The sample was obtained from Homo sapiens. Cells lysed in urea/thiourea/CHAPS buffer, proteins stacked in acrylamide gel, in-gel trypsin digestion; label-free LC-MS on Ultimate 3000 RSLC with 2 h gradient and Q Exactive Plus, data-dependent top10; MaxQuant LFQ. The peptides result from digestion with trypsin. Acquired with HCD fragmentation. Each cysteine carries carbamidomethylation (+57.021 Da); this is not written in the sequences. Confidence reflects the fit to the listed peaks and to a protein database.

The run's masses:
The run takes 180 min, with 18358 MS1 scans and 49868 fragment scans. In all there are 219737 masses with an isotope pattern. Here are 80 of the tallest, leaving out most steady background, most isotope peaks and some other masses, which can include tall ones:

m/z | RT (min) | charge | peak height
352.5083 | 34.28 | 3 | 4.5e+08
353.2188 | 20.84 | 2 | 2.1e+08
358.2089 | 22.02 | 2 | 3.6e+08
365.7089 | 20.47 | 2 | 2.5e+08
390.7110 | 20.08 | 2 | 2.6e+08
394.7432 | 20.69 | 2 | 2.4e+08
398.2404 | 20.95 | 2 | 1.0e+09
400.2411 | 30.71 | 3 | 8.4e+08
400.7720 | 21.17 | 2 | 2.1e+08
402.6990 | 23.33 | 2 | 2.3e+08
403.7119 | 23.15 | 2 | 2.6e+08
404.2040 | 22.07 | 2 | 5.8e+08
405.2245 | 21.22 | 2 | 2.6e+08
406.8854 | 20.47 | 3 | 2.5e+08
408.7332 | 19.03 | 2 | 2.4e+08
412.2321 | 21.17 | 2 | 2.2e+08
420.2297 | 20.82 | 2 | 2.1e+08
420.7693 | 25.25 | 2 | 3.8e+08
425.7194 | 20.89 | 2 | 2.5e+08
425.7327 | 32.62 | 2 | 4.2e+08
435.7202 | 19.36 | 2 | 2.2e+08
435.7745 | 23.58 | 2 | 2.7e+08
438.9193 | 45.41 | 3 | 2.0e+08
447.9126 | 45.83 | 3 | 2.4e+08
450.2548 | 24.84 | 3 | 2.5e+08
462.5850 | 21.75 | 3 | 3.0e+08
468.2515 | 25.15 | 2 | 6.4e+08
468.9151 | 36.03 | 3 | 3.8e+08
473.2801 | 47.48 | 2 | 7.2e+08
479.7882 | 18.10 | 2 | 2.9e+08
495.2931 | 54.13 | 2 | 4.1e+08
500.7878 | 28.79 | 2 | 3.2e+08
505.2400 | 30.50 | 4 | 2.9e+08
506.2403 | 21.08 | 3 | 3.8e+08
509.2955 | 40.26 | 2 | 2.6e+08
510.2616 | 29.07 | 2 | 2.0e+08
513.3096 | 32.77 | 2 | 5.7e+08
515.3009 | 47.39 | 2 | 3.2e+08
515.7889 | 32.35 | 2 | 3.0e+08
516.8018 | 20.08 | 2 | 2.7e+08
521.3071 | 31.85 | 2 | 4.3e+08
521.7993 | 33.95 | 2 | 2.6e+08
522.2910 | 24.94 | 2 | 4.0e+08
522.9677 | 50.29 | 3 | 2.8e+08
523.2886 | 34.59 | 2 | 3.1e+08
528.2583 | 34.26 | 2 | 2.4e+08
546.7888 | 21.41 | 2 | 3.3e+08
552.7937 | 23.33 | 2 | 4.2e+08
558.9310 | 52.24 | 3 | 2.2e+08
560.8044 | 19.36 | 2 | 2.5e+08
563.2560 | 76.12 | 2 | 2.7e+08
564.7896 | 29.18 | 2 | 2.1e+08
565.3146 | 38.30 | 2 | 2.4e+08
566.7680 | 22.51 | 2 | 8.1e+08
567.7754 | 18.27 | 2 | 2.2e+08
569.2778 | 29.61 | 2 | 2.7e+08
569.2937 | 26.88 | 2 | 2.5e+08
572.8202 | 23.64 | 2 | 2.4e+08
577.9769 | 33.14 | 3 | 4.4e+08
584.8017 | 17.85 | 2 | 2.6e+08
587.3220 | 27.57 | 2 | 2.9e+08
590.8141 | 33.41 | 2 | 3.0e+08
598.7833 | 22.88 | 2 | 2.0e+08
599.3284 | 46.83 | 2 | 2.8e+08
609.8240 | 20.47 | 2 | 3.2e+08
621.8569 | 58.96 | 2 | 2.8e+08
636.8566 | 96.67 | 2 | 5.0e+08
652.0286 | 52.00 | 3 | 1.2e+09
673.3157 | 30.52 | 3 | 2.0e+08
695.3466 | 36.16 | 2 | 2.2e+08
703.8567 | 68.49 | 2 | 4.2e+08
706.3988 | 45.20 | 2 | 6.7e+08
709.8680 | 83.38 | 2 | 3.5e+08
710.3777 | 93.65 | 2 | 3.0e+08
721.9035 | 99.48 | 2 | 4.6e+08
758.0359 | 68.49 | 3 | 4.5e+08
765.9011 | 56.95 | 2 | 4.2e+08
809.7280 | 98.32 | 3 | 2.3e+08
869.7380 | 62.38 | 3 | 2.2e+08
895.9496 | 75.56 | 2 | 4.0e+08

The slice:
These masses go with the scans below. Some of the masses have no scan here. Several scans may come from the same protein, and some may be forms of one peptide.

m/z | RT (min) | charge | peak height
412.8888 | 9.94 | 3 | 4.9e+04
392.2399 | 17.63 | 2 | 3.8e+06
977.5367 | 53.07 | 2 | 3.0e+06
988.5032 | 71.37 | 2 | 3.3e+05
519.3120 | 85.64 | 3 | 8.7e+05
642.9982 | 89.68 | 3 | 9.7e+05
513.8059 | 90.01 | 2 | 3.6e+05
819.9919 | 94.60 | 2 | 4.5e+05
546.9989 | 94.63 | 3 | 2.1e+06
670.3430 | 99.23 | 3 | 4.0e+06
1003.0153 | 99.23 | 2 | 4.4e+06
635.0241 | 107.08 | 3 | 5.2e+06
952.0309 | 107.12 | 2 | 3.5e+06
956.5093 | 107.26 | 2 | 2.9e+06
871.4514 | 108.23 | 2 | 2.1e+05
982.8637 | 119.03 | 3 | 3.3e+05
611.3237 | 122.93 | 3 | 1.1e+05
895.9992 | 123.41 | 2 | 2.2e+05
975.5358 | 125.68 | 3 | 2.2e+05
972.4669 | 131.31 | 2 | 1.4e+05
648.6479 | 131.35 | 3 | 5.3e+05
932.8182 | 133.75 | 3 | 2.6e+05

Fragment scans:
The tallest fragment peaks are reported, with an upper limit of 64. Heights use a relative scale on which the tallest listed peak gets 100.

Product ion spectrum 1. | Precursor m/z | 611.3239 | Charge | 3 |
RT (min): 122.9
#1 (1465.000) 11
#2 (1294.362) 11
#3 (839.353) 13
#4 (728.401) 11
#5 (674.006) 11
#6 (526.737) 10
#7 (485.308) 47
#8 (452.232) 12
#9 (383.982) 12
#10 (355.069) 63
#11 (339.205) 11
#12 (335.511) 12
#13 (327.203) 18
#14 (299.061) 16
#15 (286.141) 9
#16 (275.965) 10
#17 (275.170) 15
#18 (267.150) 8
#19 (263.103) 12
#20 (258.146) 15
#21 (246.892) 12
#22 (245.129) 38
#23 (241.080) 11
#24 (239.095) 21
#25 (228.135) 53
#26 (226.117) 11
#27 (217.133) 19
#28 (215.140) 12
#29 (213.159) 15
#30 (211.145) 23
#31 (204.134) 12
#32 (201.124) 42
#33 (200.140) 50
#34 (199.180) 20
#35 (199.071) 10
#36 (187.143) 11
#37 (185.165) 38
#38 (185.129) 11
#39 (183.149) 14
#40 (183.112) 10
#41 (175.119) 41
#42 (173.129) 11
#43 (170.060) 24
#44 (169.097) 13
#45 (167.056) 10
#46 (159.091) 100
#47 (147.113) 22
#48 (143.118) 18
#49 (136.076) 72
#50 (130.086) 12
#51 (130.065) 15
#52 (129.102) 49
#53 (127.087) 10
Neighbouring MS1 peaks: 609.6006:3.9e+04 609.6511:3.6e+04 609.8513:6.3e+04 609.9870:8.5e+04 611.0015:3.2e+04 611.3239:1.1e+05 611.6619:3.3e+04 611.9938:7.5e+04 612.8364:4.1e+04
Fragment annotation:
y1 +K 147.113
y2 +Q 275.170
y4 +PI 485.308
y6 +GW 728.401
b2 +NL 228.135
b3 +V 327.203
y1-H2O 129.102
y1-NH3 130.086
y2-NH3 258.146
a2 200.140
internal PIQ 339.205
immonium W 159.091
Matches:
1. NLVPFFEAWGWPIQK	high
Source protein: TRPM8 channel-associated factor 2 (TCAF2, A6NFQ2)

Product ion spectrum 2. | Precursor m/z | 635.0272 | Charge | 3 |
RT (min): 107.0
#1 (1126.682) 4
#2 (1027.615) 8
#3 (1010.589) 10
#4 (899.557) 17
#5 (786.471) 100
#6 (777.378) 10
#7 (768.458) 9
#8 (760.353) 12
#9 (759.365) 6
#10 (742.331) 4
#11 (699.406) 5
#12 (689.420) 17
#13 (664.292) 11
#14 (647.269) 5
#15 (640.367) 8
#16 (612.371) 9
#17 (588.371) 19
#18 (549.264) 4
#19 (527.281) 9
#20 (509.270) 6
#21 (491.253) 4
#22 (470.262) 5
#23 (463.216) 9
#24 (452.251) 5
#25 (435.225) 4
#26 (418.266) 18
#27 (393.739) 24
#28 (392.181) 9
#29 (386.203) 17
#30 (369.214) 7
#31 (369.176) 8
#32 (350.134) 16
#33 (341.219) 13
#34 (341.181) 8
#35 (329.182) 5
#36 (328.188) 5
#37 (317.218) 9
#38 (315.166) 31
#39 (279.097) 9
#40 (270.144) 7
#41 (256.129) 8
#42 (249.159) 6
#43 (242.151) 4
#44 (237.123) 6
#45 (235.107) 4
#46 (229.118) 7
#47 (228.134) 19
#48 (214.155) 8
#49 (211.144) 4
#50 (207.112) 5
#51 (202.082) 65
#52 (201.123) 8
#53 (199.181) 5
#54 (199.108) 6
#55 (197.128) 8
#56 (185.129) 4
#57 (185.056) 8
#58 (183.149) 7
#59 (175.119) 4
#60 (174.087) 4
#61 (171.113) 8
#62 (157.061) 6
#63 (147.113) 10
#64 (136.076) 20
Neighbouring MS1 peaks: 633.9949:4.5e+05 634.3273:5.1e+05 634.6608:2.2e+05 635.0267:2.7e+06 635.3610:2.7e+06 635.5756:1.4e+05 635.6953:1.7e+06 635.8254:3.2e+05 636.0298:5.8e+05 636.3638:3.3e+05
Fragment annotation:
y1 +K 147.113
y3 +GI 317.218
y4 +T 418.266
y6 +GL 588.371
y7 +T 689.420
y8 +P 786.471
y8^2 393.739
y9 +L 899.557
y10 +Q 1027.615
y11 +V 1126.682
b2 +SN 202.082
b3 +L 315.166
b4 +A 386.203
b5 +Y 549.264
b6 +D 664.292
b7 +I 777.378
y4-NH3^2 201.123
y8-H2O 768.458
y10-NH3 1010.589
b2-NH3 185.056
b4-NH3 369.176
b6-NH3 647.269
b7-H2O 759.365
b7-NH3 760.353
a2 174.087
internal GL 171.113
internal LP-CO 183.149
internal LA 185.129
internal PT 199.108
internal AY-CO 207.112
internal LP 211.144
internal QL-CO 214.155
internal NL 228.134
internal DI 229.118
internal AY 235.107
internal QL 242.151
internal PTG 256.129
internal YD 279.097
internal DIV 328.188
internal GLTG 329.182
internal IVQ 341.219
internal AYD 350.134
internal LPTG 369.214
internal YDI 392.181
internal LAYD 463.216
internal PTGLT 470.262
internal YDIV 491.253
internal PTGLTG 527.281
immonium Y 136.076
Matches:
1. SNLAYDIVQLPTGLTGIK	high
Source protein: Heat shock 70 kDa protein 4 (HSPA4, P34932)

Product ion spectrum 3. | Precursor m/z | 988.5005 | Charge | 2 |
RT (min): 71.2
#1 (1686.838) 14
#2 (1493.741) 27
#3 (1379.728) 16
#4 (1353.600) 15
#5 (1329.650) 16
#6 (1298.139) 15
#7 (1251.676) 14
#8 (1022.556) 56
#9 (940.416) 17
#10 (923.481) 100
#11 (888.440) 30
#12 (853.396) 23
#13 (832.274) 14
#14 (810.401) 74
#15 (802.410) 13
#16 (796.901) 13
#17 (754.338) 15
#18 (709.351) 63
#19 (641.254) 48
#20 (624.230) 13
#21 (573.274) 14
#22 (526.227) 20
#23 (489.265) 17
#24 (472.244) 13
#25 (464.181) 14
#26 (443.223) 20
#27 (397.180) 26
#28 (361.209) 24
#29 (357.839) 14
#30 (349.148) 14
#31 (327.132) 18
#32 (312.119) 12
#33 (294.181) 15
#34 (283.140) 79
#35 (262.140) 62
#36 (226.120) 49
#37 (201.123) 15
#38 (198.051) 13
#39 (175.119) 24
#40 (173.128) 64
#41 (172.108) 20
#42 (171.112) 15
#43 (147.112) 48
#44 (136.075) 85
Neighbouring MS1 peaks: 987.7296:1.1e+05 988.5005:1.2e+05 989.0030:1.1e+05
Fragment annotation:
y1 +K 147.112
y2 +D 262.140
y3 +V 361.209
y4 +Q 489.265
y6 +GY 709.351
y7 +T 810.401
y8 +L 923.481
y9 +V 1022.556
y13 1493.741
y16^2 +PGQ 888.440
b2 +SL 201.123
y4-NH3 472.244
y14-H2O^2 802.410
a2 173.128
internal PGQ 283.140
internal GYQ 349.148
internal PGQN 397.180
internal PGQNE 526.227
internal PGQNED 641.254
immonium Y 136.075
Matches:
1. SLPGQNEDLVLTGYQVDK	very high
Source protein: Cystatin-A (CSTA, P01040)

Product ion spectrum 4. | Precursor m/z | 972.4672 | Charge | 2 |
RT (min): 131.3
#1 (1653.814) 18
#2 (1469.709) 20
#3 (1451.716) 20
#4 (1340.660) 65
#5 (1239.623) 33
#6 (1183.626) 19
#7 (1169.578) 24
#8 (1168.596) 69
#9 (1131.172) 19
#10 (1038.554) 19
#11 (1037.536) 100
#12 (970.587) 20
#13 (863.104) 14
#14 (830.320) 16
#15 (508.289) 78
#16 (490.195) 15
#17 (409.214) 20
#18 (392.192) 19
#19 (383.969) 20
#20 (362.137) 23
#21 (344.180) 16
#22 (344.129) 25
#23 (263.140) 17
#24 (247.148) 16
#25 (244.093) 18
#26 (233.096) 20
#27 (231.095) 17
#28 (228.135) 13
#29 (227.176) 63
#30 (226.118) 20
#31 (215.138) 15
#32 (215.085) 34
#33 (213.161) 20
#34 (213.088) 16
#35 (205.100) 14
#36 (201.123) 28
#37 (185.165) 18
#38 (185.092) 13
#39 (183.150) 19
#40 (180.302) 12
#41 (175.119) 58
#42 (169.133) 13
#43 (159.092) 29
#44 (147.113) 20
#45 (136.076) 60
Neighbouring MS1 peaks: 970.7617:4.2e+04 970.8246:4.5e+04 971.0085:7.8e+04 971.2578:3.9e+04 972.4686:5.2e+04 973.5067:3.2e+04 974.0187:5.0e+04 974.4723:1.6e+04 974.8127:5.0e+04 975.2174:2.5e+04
Fragment annotation:
y1 +R 175.119
y3 +FS 409.214
y4 +V 508.289
y9 1037.536
y10 +M 1168.596
y11 +A 1239.623
y12 +T 1340.660
y13 +E 1469.709
b2 +MT 233.096
b3 +E 362.137
y3-NH3 392.192
y13-H2O 1451.716
b2-H2O 215.085
b3-H2O 344.129
a2 205.100
internal TE-H2O 213.088
internal II 227.176
internal TE 231.095
internal TEL 344.180
Matches:
1. MTELETAMGMIIDVFSR	very high
Source protein: Protein S100-P (S100P, P25815)

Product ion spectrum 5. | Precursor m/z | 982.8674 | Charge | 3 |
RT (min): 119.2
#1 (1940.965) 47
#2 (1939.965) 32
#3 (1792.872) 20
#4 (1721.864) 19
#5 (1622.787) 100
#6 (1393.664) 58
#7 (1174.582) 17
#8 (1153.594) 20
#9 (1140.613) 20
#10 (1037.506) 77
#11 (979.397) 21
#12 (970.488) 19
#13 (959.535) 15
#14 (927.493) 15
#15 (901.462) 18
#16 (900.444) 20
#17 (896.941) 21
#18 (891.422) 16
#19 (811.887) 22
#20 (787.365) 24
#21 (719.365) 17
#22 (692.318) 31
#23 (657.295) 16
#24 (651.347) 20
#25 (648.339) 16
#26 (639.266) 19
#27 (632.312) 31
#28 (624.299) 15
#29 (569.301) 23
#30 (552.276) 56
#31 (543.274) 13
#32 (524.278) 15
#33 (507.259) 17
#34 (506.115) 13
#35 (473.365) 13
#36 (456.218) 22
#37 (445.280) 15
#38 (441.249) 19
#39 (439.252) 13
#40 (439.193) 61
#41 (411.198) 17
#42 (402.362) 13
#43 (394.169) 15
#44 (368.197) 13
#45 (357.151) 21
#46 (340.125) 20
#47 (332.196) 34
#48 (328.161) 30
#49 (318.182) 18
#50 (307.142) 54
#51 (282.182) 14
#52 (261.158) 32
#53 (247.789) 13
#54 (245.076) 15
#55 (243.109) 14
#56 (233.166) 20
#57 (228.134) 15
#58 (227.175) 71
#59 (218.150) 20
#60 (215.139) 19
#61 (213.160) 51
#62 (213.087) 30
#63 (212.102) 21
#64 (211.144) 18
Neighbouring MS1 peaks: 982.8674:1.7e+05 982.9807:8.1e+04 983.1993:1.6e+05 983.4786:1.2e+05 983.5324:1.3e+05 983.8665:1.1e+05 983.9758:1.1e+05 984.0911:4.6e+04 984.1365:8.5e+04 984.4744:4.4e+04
Fragment annotation:
y2 +AK 218.150
y5 +ENY 624.299
y6 +Y 787.365
y7 +L 900.444
y8 +H 1037.506
y11 +EQV 1393.664
y13 +TQ 1622.787
y13^2 811.887
y14 +V 1721.864
y15 +A 1792.872
y15^2 896.941
y16 +F 1939.965
y16^2 970.488
b2 +LV 213.160
b5 +QNN 569.301
b5-NH3 552.276
b6-NH3 651.347
internal FAV 318.182
internal NNV 328.161
internal IFA 332.196
internal QNN 357.151
internal NNVL 441.249
internal LIFA 445.280
internal VQNN 456.218
y16 M+1 1940.965
Matches:
1. LVQNNVLLIFAVTQEQVHLYENYAK	very high
Source protein: Integrin beta-6 (ITGB6, P18564)

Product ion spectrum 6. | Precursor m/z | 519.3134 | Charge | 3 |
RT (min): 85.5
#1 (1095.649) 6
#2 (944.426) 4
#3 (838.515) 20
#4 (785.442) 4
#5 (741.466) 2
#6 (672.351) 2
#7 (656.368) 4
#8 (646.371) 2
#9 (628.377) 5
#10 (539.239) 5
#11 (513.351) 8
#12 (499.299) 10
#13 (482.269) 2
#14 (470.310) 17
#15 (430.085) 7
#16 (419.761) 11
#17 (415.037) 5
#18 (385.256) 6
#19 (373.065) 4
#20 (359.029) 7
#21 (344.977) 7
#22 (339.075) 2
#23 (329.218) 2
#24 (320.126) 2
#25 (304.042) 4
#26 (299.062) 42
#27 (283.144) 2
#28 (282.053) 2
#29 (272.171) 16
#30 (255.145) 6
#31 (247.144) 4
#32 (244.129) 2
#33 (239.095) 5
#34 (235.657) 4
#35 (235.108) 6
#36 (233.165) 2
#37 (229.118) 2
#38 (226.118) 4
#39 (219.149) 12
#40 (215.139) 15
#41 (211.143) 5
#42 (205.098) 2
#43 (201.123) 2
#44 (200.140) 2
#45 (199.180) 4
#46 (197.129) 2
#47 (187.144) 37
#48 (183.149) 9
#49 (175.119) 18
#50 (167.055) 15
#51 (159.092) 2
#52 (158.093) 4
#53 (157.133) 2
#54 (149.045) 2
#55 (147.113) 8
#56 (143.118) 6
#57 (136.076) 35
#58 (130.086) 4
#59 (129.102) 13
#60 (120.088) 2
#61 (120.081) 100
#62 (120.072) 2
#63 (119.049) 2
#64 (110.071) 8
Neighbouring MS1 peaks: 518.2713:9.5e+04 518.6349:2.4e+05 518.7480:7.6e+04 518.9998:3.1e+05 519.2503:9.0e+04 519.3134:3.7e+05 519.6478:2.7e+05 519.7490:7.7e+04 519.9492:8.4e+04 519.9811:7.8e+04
Fragment annotation:
y1 +R 175.119
y2 +P 272.171
y4 +IK 513.351
y5 +D 628.377
y6 +L 741.466
y7 +P 838.515
y7^2 419.761
y10 +SGL 1095.649
b2 +TL 215.139
y1-NH3 158.093
y2-NH3 255.145
b2-H2O 197.129
a2 187.144
internal LP-CO 183.149
internal LD-CO 201.123
internal LP 211.143
internal FV-CO 219.149
internal VSG-H2O 226.118
internal LD 229.118
internal VSG 244.129
internal FV 247.144
immonium F 120.081
Matches:
1. TLFVSGLPLDIKPR	very high
Source protein: RNA-binding protein with multiple splicing (RBPMS, Q93062)

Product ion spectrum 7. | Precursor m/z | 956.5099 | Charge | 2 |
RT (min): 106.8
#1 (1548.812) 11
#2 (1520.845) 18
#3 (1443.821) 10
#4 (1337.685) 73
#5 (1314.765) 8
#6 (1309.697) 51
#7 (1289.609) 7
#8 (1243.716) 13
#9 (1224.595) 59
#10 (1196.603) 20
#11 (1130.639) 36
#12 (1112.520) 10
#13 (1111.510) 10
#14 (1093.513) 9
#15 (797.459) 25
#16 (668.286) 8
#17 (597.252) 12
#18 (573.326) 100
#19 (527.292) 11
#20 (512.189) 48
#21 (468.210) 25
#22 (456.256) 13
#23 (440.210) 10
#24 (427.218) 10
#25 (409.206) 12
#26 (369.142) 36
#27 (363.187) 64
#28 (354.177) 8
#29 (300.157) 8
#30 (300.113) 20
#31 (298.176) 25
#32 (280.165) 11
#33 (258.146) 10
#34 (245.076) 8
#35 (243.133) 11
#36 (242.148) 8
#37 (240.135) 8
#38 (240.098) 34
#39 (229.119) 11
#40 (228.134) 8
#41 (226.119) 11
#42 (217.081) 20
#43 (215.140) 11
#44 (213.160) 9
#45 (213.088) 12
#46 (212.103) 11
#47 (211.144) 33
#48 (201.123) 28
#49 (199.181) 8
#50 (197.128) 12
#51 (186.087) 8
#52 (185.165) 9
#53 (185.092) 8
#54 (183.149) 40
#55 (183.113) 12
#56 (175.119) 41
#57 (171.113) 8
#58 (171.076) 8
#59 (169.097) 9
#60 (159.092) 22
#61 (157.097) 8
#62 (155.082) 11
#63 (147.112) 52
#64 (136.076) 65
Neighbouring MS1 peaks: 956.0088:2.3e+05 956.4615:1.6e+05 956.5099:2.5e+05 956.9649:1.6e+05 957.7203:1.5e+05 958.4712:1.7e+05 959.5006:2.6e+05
Fragment annotation: nothing assigned
Matches: not identified

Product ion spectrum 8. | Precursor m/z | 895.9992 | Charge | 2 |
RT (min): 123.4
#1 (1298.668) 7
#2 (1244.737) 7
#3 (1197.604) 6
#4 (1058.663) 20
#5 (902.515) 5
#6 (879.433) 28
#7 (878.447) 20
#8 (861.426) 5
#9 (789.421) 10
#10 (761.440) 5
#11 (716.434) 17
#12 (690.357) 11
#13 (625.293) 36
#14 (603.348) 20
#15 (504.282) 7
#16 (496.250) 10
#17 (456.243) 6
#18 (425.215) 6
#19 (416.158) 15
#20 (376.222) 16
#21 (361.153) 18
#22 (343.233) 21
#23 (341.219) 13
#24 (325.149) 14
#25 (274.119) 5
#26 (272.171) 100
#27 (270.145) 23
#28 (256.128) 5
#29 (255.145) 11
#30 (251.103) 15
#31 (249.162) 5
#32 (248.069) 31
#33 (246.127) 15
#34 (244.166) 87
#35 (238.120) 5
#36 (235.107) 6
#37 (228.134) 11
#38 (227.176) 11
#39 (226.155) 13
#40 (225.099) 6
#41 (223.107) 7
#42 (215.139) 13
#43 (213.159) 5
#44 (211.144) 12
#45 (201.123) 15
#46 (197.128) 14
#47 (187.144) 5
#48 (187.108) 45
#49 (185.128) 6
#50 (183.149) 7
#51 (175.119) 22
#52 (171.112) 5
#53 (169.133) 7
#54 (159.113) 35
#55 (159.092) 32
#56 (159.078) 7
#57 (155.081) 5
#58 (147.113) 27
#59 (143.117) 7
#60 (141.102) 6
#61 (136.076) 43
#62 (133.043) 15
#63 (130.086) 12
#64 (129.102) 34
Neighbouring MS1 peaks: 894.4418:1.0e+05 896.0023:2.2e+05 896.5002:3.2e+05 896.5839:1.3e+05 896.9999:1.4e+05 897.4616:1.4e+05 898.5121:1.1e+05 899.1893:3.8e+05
Fragment annotation:
y1 +K 147.113
y2 +P 244.166
y3 +V 343.233
y10 1058.663
y11 +W 1244.737
b2 +SV 187.108
y1-H2O 129.102
y1-NH3 130.086
y2-H2O 226.155
b3-H2O 256.128
b4-H2O 416.158
a2 159.113
internal GGL 228.134
internal GGLL 341.219
internal SCL 361.153
internal LYV 376.222
immonium C(cam) 133.043
immonium Y 136.076
immonium W 159.092
Matches:
1. SVSCLWGGLLYVIVPK	high
Source protein: TRPM8 channel-associated factor 2 (TCAF2, A6NFQ2)

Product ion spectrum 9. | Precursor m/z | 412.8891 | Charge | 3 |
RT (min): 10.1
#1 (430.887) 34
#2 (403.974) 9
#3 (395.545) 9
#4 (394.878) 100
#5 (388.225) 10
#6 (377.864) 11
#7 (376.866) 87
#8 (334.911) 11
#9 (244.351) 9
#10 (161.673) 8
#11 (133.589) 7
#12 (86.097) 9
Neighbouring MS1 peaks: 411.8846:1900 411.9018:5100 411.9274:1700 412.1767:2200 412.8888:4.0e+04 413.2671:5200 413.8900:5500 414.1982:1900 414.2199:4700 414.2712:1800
Fragment annotation:
y6^2 388.225
immonium L/I 86.097
Matches:
1. TEVMLLNPYR as its M+1 isotope	low
Source protein: PMS1 protein homolog 1 (PMS1, P54277), if the peptide is right

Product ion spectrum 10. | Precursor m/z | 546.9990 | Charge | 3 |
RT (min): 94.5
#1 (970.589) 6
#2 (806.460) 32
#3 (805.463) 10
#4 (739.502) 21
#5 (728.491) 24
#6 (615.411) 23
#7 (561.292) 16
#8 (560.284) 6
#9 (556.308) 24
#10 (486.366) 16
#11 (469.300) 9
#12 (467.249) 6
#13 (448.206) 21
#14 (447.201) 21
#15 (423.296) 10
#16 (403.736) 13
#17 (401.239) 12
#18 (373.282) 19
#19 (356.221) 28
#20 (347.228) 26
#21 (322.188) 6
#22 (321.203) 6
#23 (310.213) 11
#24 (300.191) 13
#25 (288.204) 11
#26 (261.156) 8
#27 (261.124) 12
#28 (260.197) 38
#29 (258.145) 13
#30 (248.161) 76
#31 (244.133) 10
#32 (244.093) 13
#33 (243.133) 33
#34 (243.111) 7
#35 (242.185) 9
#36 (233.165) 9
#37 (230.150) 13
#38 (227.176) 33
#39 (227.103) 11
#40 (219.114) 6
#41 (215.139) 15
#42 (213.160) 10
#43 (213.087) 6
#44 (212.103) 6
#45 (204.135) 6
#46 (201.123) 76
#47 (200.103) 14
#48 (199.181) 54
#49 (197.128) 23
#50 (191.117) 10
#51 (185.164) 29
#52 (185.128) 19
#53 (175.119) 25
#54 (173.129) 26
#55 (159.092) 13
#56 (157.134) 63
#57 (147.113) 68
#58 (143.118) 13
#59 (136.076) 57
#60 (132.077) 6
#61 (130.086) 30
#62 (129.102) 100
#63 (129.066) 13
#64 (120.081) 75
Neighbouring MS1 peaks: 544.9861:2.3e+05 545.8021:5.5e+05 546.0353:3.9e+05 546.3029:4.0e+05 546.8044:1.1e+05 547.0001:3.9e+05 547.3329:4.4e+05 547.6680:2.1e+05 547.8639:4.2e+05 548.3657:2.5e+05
Fragment annotation:
y1 +K 147.113
y2 +L 260.197
y3 +L 373.282
y4 +L 486.366
y5 +E 615.411
y6 +L 728.491
y8 +NQ 970.589
b2 +AL 185.128
b5 +KDQ 556.308
y1-H2O 129.102
y1-NH3 130.086
y2-H2O 242.185
a2 157.134
internal LEL 356.221
internal LELL 469.300
Matches:
1. ALKDQINQLELLLK	very high
Source protein: Golgin subfamily A member 4 (GOLGA4, Q13439)

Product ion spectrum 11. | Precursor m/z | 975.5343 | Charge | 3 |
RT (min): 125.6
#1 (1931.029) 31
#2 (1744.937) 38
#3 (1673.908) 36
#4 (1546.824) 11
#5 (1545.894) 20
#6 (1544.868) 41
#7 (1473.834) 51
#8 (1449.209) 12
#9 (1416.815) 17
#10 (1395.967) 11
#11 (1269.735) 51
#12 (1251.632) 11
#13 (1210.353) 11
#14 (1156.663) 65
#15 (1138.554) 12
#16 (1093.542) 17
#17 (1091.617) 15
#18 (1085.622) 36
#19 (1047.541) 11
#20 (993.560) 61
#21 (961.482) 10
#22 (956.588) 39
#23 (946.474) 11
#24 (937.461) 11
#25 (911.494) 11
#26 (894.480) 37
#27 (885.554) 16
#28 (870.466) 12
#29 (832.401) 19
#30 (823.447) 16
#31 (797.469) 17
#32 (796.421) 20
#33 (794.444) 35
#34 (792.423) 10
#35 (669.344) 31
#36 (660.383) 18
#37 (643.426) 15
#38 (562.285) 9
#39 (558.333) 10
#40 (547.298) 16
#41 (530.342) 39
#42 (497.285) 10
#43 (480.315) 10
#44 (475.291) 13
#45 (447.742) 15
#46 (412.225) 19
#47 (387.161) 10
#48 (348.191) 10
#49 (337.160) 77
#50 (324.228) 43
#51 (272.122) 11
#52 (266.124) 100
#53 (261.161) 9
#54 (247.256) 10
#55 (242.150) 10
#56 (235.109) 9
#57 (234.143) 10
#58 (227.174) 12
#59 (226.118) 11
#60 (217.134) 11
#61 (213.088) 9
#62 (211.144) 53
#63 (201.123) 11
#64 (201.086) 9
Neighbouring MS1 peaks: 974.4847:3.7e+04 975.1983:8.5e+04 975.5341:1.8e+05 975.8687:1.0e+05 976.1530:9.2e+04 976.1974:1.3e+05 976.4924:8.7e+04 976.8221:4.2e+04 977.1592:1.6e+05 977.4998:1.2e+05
Fragment annotation: nothing assigned
Matches: unassigned

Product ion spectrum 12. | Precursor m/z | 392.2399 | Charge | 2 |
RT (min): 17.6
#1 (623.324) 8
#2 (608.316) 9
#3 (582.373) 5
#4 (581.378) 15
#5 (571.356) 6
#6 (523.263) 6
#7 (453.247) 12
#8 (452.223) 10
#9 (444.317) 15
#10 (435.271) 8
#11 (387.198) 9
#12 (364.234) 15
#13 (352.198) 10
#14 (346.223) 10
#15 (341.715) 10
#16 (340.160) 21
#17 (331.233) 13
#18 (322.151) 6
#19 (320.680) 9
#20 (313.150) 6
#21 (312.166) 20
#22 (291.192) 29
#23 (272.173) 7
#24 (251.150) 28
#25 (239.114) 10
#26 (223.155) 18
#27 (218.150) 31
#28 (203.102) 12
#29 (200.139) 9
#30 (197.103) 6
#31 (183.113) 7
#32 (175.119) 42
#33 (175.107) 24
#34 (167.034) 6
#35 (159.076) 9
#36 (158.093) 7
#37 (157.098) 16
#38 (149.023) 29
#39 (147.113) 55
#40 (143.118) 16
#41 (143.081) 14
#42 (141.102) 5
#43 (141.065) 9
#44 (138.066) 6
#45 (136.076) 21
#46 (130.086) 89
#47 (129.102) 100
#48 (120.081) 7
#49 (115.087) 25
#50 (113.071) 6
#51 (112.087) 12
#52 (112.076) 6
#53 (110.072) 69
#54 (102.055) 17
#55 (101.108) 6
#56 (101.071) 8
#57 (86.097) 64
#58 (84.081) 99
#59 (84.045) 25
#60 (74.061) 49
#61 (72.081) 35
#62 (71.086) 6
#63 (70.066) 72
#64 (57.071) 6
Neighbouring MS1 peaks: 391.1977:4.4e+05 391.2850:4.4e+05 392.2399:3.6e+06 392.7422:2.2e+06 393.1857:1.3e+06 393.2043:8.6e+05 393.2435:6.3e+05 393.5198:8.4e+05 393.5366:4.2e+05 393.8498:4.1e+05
Fragment annotation:
y1 +K 147.113
y2 +A 218.150
y3 +I 331.233
y4 +L 444.317
y5 +H 581.378
y5^2 291.192
y6^2 +T 341.715
b2 +TT 203.102
b3 +H 340.160
b4 +L 453.247
y1-H2O 129.102
y1-NH3 130.086
y2-H2O 200.139
b3-H2O 322.151
a1 74.061
a2 175.107
a3 312.166
internal THL 352.198
internal HLI 364.234
internal HLIA 435.271
immonium K-NH3 84.081
immonium L/I 86.097
immonium K 101.108
immonium H 110.072
Matches:
1. TTHLIAK	very high
Source protein: 26S proteasome non-ATPase regulatory subunit 12 (PSMD12, O00232)

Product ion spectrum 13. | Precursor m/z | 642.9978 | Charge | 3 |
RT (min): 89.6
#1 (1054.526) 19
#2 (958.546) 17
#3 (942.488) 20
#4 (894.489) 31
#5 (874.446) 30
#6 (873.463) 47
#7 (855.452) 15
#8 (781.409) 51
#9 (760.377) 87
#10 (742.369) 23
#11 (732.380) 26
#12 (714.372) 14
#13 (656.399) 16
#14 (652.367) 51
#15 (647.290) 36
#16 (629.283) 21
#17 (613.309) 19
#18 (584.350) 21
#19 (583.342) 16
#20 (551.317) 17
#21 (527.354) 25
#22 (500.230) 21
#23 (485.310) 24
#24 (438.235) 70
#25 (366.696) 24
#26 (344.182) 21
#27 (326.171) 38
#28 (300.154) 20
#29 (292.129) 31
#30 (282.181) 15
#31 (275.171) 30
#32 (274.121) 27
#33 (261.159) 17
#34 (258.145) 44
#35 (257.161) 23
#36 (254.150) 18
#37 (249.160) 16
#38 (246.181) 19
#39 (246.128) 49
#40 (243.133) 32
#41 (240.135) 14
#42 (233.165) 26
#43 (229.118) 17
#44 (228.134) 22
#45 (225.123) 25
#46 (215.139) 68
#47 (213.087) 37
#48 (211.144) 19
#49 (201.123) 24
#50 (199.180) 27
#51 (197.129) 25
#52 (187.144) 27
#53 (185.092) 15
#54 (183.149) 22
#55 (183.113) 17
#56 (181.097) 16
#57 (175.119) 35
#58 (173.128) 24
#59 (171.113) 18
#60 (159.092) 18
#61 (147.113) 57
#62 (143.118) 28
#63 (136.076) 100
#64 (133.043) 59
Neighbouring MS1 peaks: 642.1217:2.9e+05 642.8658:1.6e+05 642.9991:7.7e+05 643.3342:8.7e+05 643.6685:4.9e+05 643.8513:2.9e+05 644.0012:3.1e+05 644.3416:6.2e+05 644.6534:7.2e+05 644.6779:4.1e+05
Fragment annotation:
y1 +K 147.113
y2 +Q 275.171
y3 +Y 438.235
y4 +I 551.317
y5 +T 652.367
y6 +E 781.409
y7 +L 894.489
y8 +C 1054.526
b5 500.230
b6 +F 647.290
b7 +L 760.377
b8 +L 873.463
y2-H2O 257.161
y2-NH3 258.145
b6-H2O 629.283
b7-H2O 742.369
b8-H2O 855.452
a7 732.380
internal LET-H2O 326.171
internal LET 344.182
immonium C(cam) 133.043
immonium Y 136.076
Matches:
1. FGHGTFLLCLETIYQK	very high
Source protein: Haloacid dehalogenase-like hydrolase domain-containing 5 (HDHD5, Q9BXW7)

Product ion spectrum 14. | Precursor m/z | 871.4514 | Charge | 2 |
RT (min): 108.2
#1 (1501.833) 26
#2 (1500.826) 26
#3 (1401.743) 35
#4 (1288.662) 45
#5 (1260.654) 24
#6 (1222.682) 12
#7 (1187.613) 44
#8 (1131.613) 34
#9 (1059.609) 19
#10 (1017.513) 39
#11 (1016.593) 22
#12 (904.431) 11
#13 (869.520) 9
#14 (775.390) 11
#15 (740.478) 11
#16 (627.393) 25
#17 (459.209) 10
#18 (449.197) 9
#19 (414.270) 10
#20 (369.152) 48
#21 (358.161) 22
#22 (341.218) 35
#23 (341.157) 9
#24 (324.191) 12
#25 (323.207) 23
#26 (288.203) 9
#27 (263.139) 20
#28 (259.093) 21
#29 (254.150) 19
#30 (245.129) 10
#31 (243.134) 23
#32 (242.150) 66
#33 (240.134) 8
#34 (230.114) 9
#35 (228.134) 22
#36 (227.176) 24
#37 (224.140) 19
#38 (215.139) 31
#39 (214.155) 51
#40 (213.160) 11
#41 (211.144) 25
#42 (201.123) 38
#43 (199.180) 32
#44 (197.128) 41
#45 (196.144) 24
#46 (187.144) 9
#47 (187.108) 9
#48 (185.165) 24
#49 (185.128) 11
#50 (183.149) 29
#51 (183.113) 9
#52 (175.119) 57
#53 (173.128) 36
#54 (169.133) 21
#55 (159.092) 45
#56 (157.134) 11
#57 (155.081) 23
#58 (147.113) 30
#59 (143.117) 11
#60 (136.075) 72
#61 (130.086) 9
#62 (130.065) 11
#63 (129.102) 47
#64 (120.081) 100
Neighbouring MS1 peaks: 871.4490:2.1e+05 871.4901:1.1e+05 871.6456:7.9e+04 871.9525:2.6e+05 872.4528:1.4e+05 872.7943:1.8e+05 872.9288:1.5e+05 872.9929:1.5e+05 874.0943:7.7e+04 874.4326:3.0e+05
Fragment annotation:
y1 +K 147.113
y4 +PLG 414.270
y6 +GR 627.393
y7 +I 740.478
y8 +E 869.520
y9 +F 1016.593
y10 +D 1131.613
y11 +E 1260.654
b3 +[Gln->pyro-Glu]-QWA 369.152
y1-H2O 129.102
y1-NH3 130.086
y2-NH3 187.108
a3 341.157
internal LED 358.161
immonium F 120.081
immonium W 159.092
Matches:
1. [Gln->pyro-Glu]-QWALEDFEIGRPLGK	very high
Source protein: Aurora kinase A (AURKA, O14965)

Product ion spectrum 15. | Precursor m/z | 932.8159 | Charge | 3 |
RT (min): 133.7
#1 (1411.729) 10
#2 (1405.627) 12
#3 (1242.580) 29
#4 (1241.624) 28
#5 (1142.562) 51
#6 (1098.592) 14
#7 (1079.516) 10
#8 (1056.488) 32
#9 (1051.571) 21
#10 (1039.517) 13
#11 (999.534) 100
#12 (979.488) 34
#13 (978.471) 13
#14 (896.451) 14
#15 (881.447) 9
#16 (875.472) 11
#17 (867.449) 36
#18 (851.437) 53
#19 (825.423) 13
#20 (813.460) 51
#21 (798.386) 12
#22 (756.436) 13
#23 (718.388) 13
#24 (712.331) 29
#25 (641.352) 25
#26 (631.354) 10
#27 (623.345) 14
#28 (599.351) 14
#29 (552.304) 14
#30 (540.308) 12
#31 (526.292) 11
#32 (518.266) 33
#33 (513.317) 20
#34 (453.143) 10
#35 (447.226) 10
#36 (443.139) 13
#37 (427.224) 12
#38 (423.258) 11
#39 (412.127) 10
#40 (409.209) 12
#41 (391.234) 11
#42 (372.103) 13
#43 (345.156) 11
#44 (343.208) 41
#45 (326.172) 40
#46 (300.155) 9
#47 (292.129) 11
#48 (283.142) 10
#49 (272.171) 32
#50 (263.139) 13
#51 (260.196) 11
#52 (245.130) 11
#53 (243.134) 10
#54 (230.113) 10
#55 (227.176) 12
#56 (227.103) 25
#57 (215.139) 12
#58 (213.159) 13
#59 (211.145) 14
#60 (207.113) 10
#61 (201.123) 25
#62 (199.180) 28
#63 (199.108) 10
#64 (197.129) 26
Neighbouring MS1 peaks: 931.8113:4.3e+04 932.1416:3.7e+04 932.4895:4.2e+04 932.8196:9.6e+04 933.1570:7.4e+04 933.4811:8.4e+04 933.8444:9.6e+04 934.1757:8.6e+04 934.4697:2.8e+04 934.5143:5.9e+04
Fragment annotation:
y2 +PR 272.171
y3 +A 343.208
y5 +AV 513.317
y8 +SGV 756.436
y9 +G 813.460
y10 +W 999.534
y11 +V 1098.592
b8 798.386
b11 +AAV 1039.517
Matches:
1. DSGPLWAAAAVLVECGTVWGSGVAVAPR	high
Source protein: Peroxisomal leader peptide-processing protease (TYSND1, Q2T9J0)
Likely interfering peptide: LIPVETLTPEIALYWCALCEYLK, charge 3, m/z 932.48; its peaks: b2 227.176, y2 260.196, y3 423.258, y4 552.304, y5 712.331, y7 896.451, y8 1056.488, y10 1405.627

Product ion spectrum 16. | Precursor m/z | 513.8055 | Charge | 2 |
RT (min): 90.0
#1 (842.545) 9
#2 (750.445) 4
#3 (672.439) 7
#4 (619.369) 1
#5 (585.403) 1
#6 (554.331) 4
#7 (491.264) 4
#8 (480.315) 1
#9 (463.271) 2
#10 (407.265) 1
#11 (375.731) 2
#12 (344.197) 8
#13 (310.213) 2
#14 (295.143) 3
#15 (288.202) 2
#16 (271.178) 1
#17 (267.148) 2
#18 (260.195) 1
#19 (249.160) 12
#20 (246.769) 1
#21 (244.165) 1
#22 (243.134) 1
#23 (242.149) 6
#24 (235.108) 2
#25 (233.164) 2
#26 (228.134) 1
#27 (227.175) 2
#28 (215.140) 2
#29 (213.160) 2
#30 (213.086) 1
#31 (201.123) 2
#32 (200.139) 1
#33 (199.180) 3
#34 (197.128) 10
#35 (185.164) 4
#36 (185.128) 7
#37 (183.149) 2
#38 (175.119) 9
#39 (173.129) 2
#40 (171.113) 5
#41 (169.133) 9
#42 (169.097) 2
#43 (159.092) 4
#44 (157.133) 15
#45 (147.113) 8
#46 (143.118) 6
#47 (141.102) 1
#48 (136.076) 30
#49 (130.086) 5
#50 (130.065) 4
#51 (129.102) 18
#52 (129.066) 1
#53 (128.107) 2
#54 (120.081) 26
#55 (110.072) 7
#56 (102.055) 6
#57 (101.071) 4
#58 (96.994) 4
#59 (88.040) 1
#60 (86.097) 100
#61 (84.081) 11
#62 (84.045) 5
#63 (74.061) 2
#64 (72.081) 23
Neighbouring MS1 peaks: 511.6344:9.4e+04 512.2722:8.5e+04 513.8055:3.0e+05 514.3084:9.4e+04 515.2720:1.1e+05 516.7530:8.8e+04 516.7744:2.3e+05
Fragment annotation:
y1 +K 147.113
y2 +L 260.195
y3 +F 407.265
y4 +F 554.331
y6 +PV 750.445
y6^2 375.731
y1-H2O 129.102
y1-NH3 130.086
a2 249.160
internal PV-CO 169.133
internal PV 197.128
internal FF-CO 267.148
internal FF 295.143
internal PVF 344.197
internal PVFF 491.264
immonium V 72.081
immonium K-NH3 84.081
immonium L/I 86.097
immonium F 120.081
immonium Y 136.076
Matches:
1. LYPVFFLK	high
Source protein: PMS1 protein homolog 1 (PMS1, P54277)

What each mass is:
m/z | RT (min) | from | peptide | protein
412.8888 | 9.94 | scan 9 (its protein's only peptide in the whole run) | TEVMLLNPYR as its M+1 isotope (only a guess) | PMS1, if the peptide is right (rests on one peptide)
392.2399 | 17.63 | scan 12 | TTHLIAK | PSMD12
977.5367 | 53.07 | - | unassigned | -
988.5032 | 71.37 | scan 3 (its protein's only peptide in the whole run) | SLPGQNEDLVLTGYQVDK | CSTA (rests on one peptide)
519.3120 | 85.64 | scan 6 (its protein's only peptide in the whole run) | TLFVSGLPLDIKPR | RBPMS (rests on one peptide)
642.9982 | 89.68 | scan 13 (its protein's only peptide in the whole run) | FGHGTFLLCLETIYQK | HDHD5 (rests on one peptide)
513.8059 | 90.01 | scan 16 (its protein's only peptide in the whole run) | LYPVFFLK | PMS1 (rests on one peptide)
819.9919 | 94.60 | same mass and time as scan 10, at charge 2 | ALKDQINQLELLLK | GOLGA4
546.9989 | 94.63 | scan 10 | ALKDQINQLELLLK | GOLGA4
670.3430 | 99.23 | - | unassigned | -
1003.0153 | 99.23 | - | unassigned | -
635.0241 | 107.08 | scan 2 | SNLAYDIVQLPTGLTGIK | HSPA4
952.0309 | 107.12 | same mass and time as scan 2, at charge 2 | SNLAYDIVQLPTGLTGIK | HSPA4
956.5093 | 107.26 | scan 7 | unassigned | -
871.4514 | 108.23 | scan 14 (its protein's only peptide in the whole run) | [Gln->pyro-Glu]-QWALEDFEIGRPLGK | AURKA (rests on one peptide)
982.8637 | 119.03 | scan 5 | LVQNNVLLIFAVTQEQVHLYENYAK | ITGB6
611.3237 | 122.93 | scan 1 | NLVPFFEAWGWPIQK | TCAF2
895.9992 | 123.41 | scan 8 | SVSCLWGGLLYVIVPK | TCAF2
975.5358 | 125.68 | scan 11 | unassigned | -
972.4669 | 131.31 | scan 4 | MTELETAMGMIIDVFSR | S100P
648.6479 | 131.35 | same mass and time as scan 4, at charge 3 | MTELETAMGMIIDVFSR | S100P
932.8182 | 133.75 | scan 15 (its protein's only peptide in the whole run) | DSGPLWAAAAVLVECGTVWGSGVAVAPR | TYSND1 (rests on one peptide)

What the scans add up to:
- Scans 1 and 8: 2 peptides of TRPM8 channel-associated factor 2 (TCAF2, A6NFQ2). These scans cover residues 605-620 and 880-894 of its 919 residues.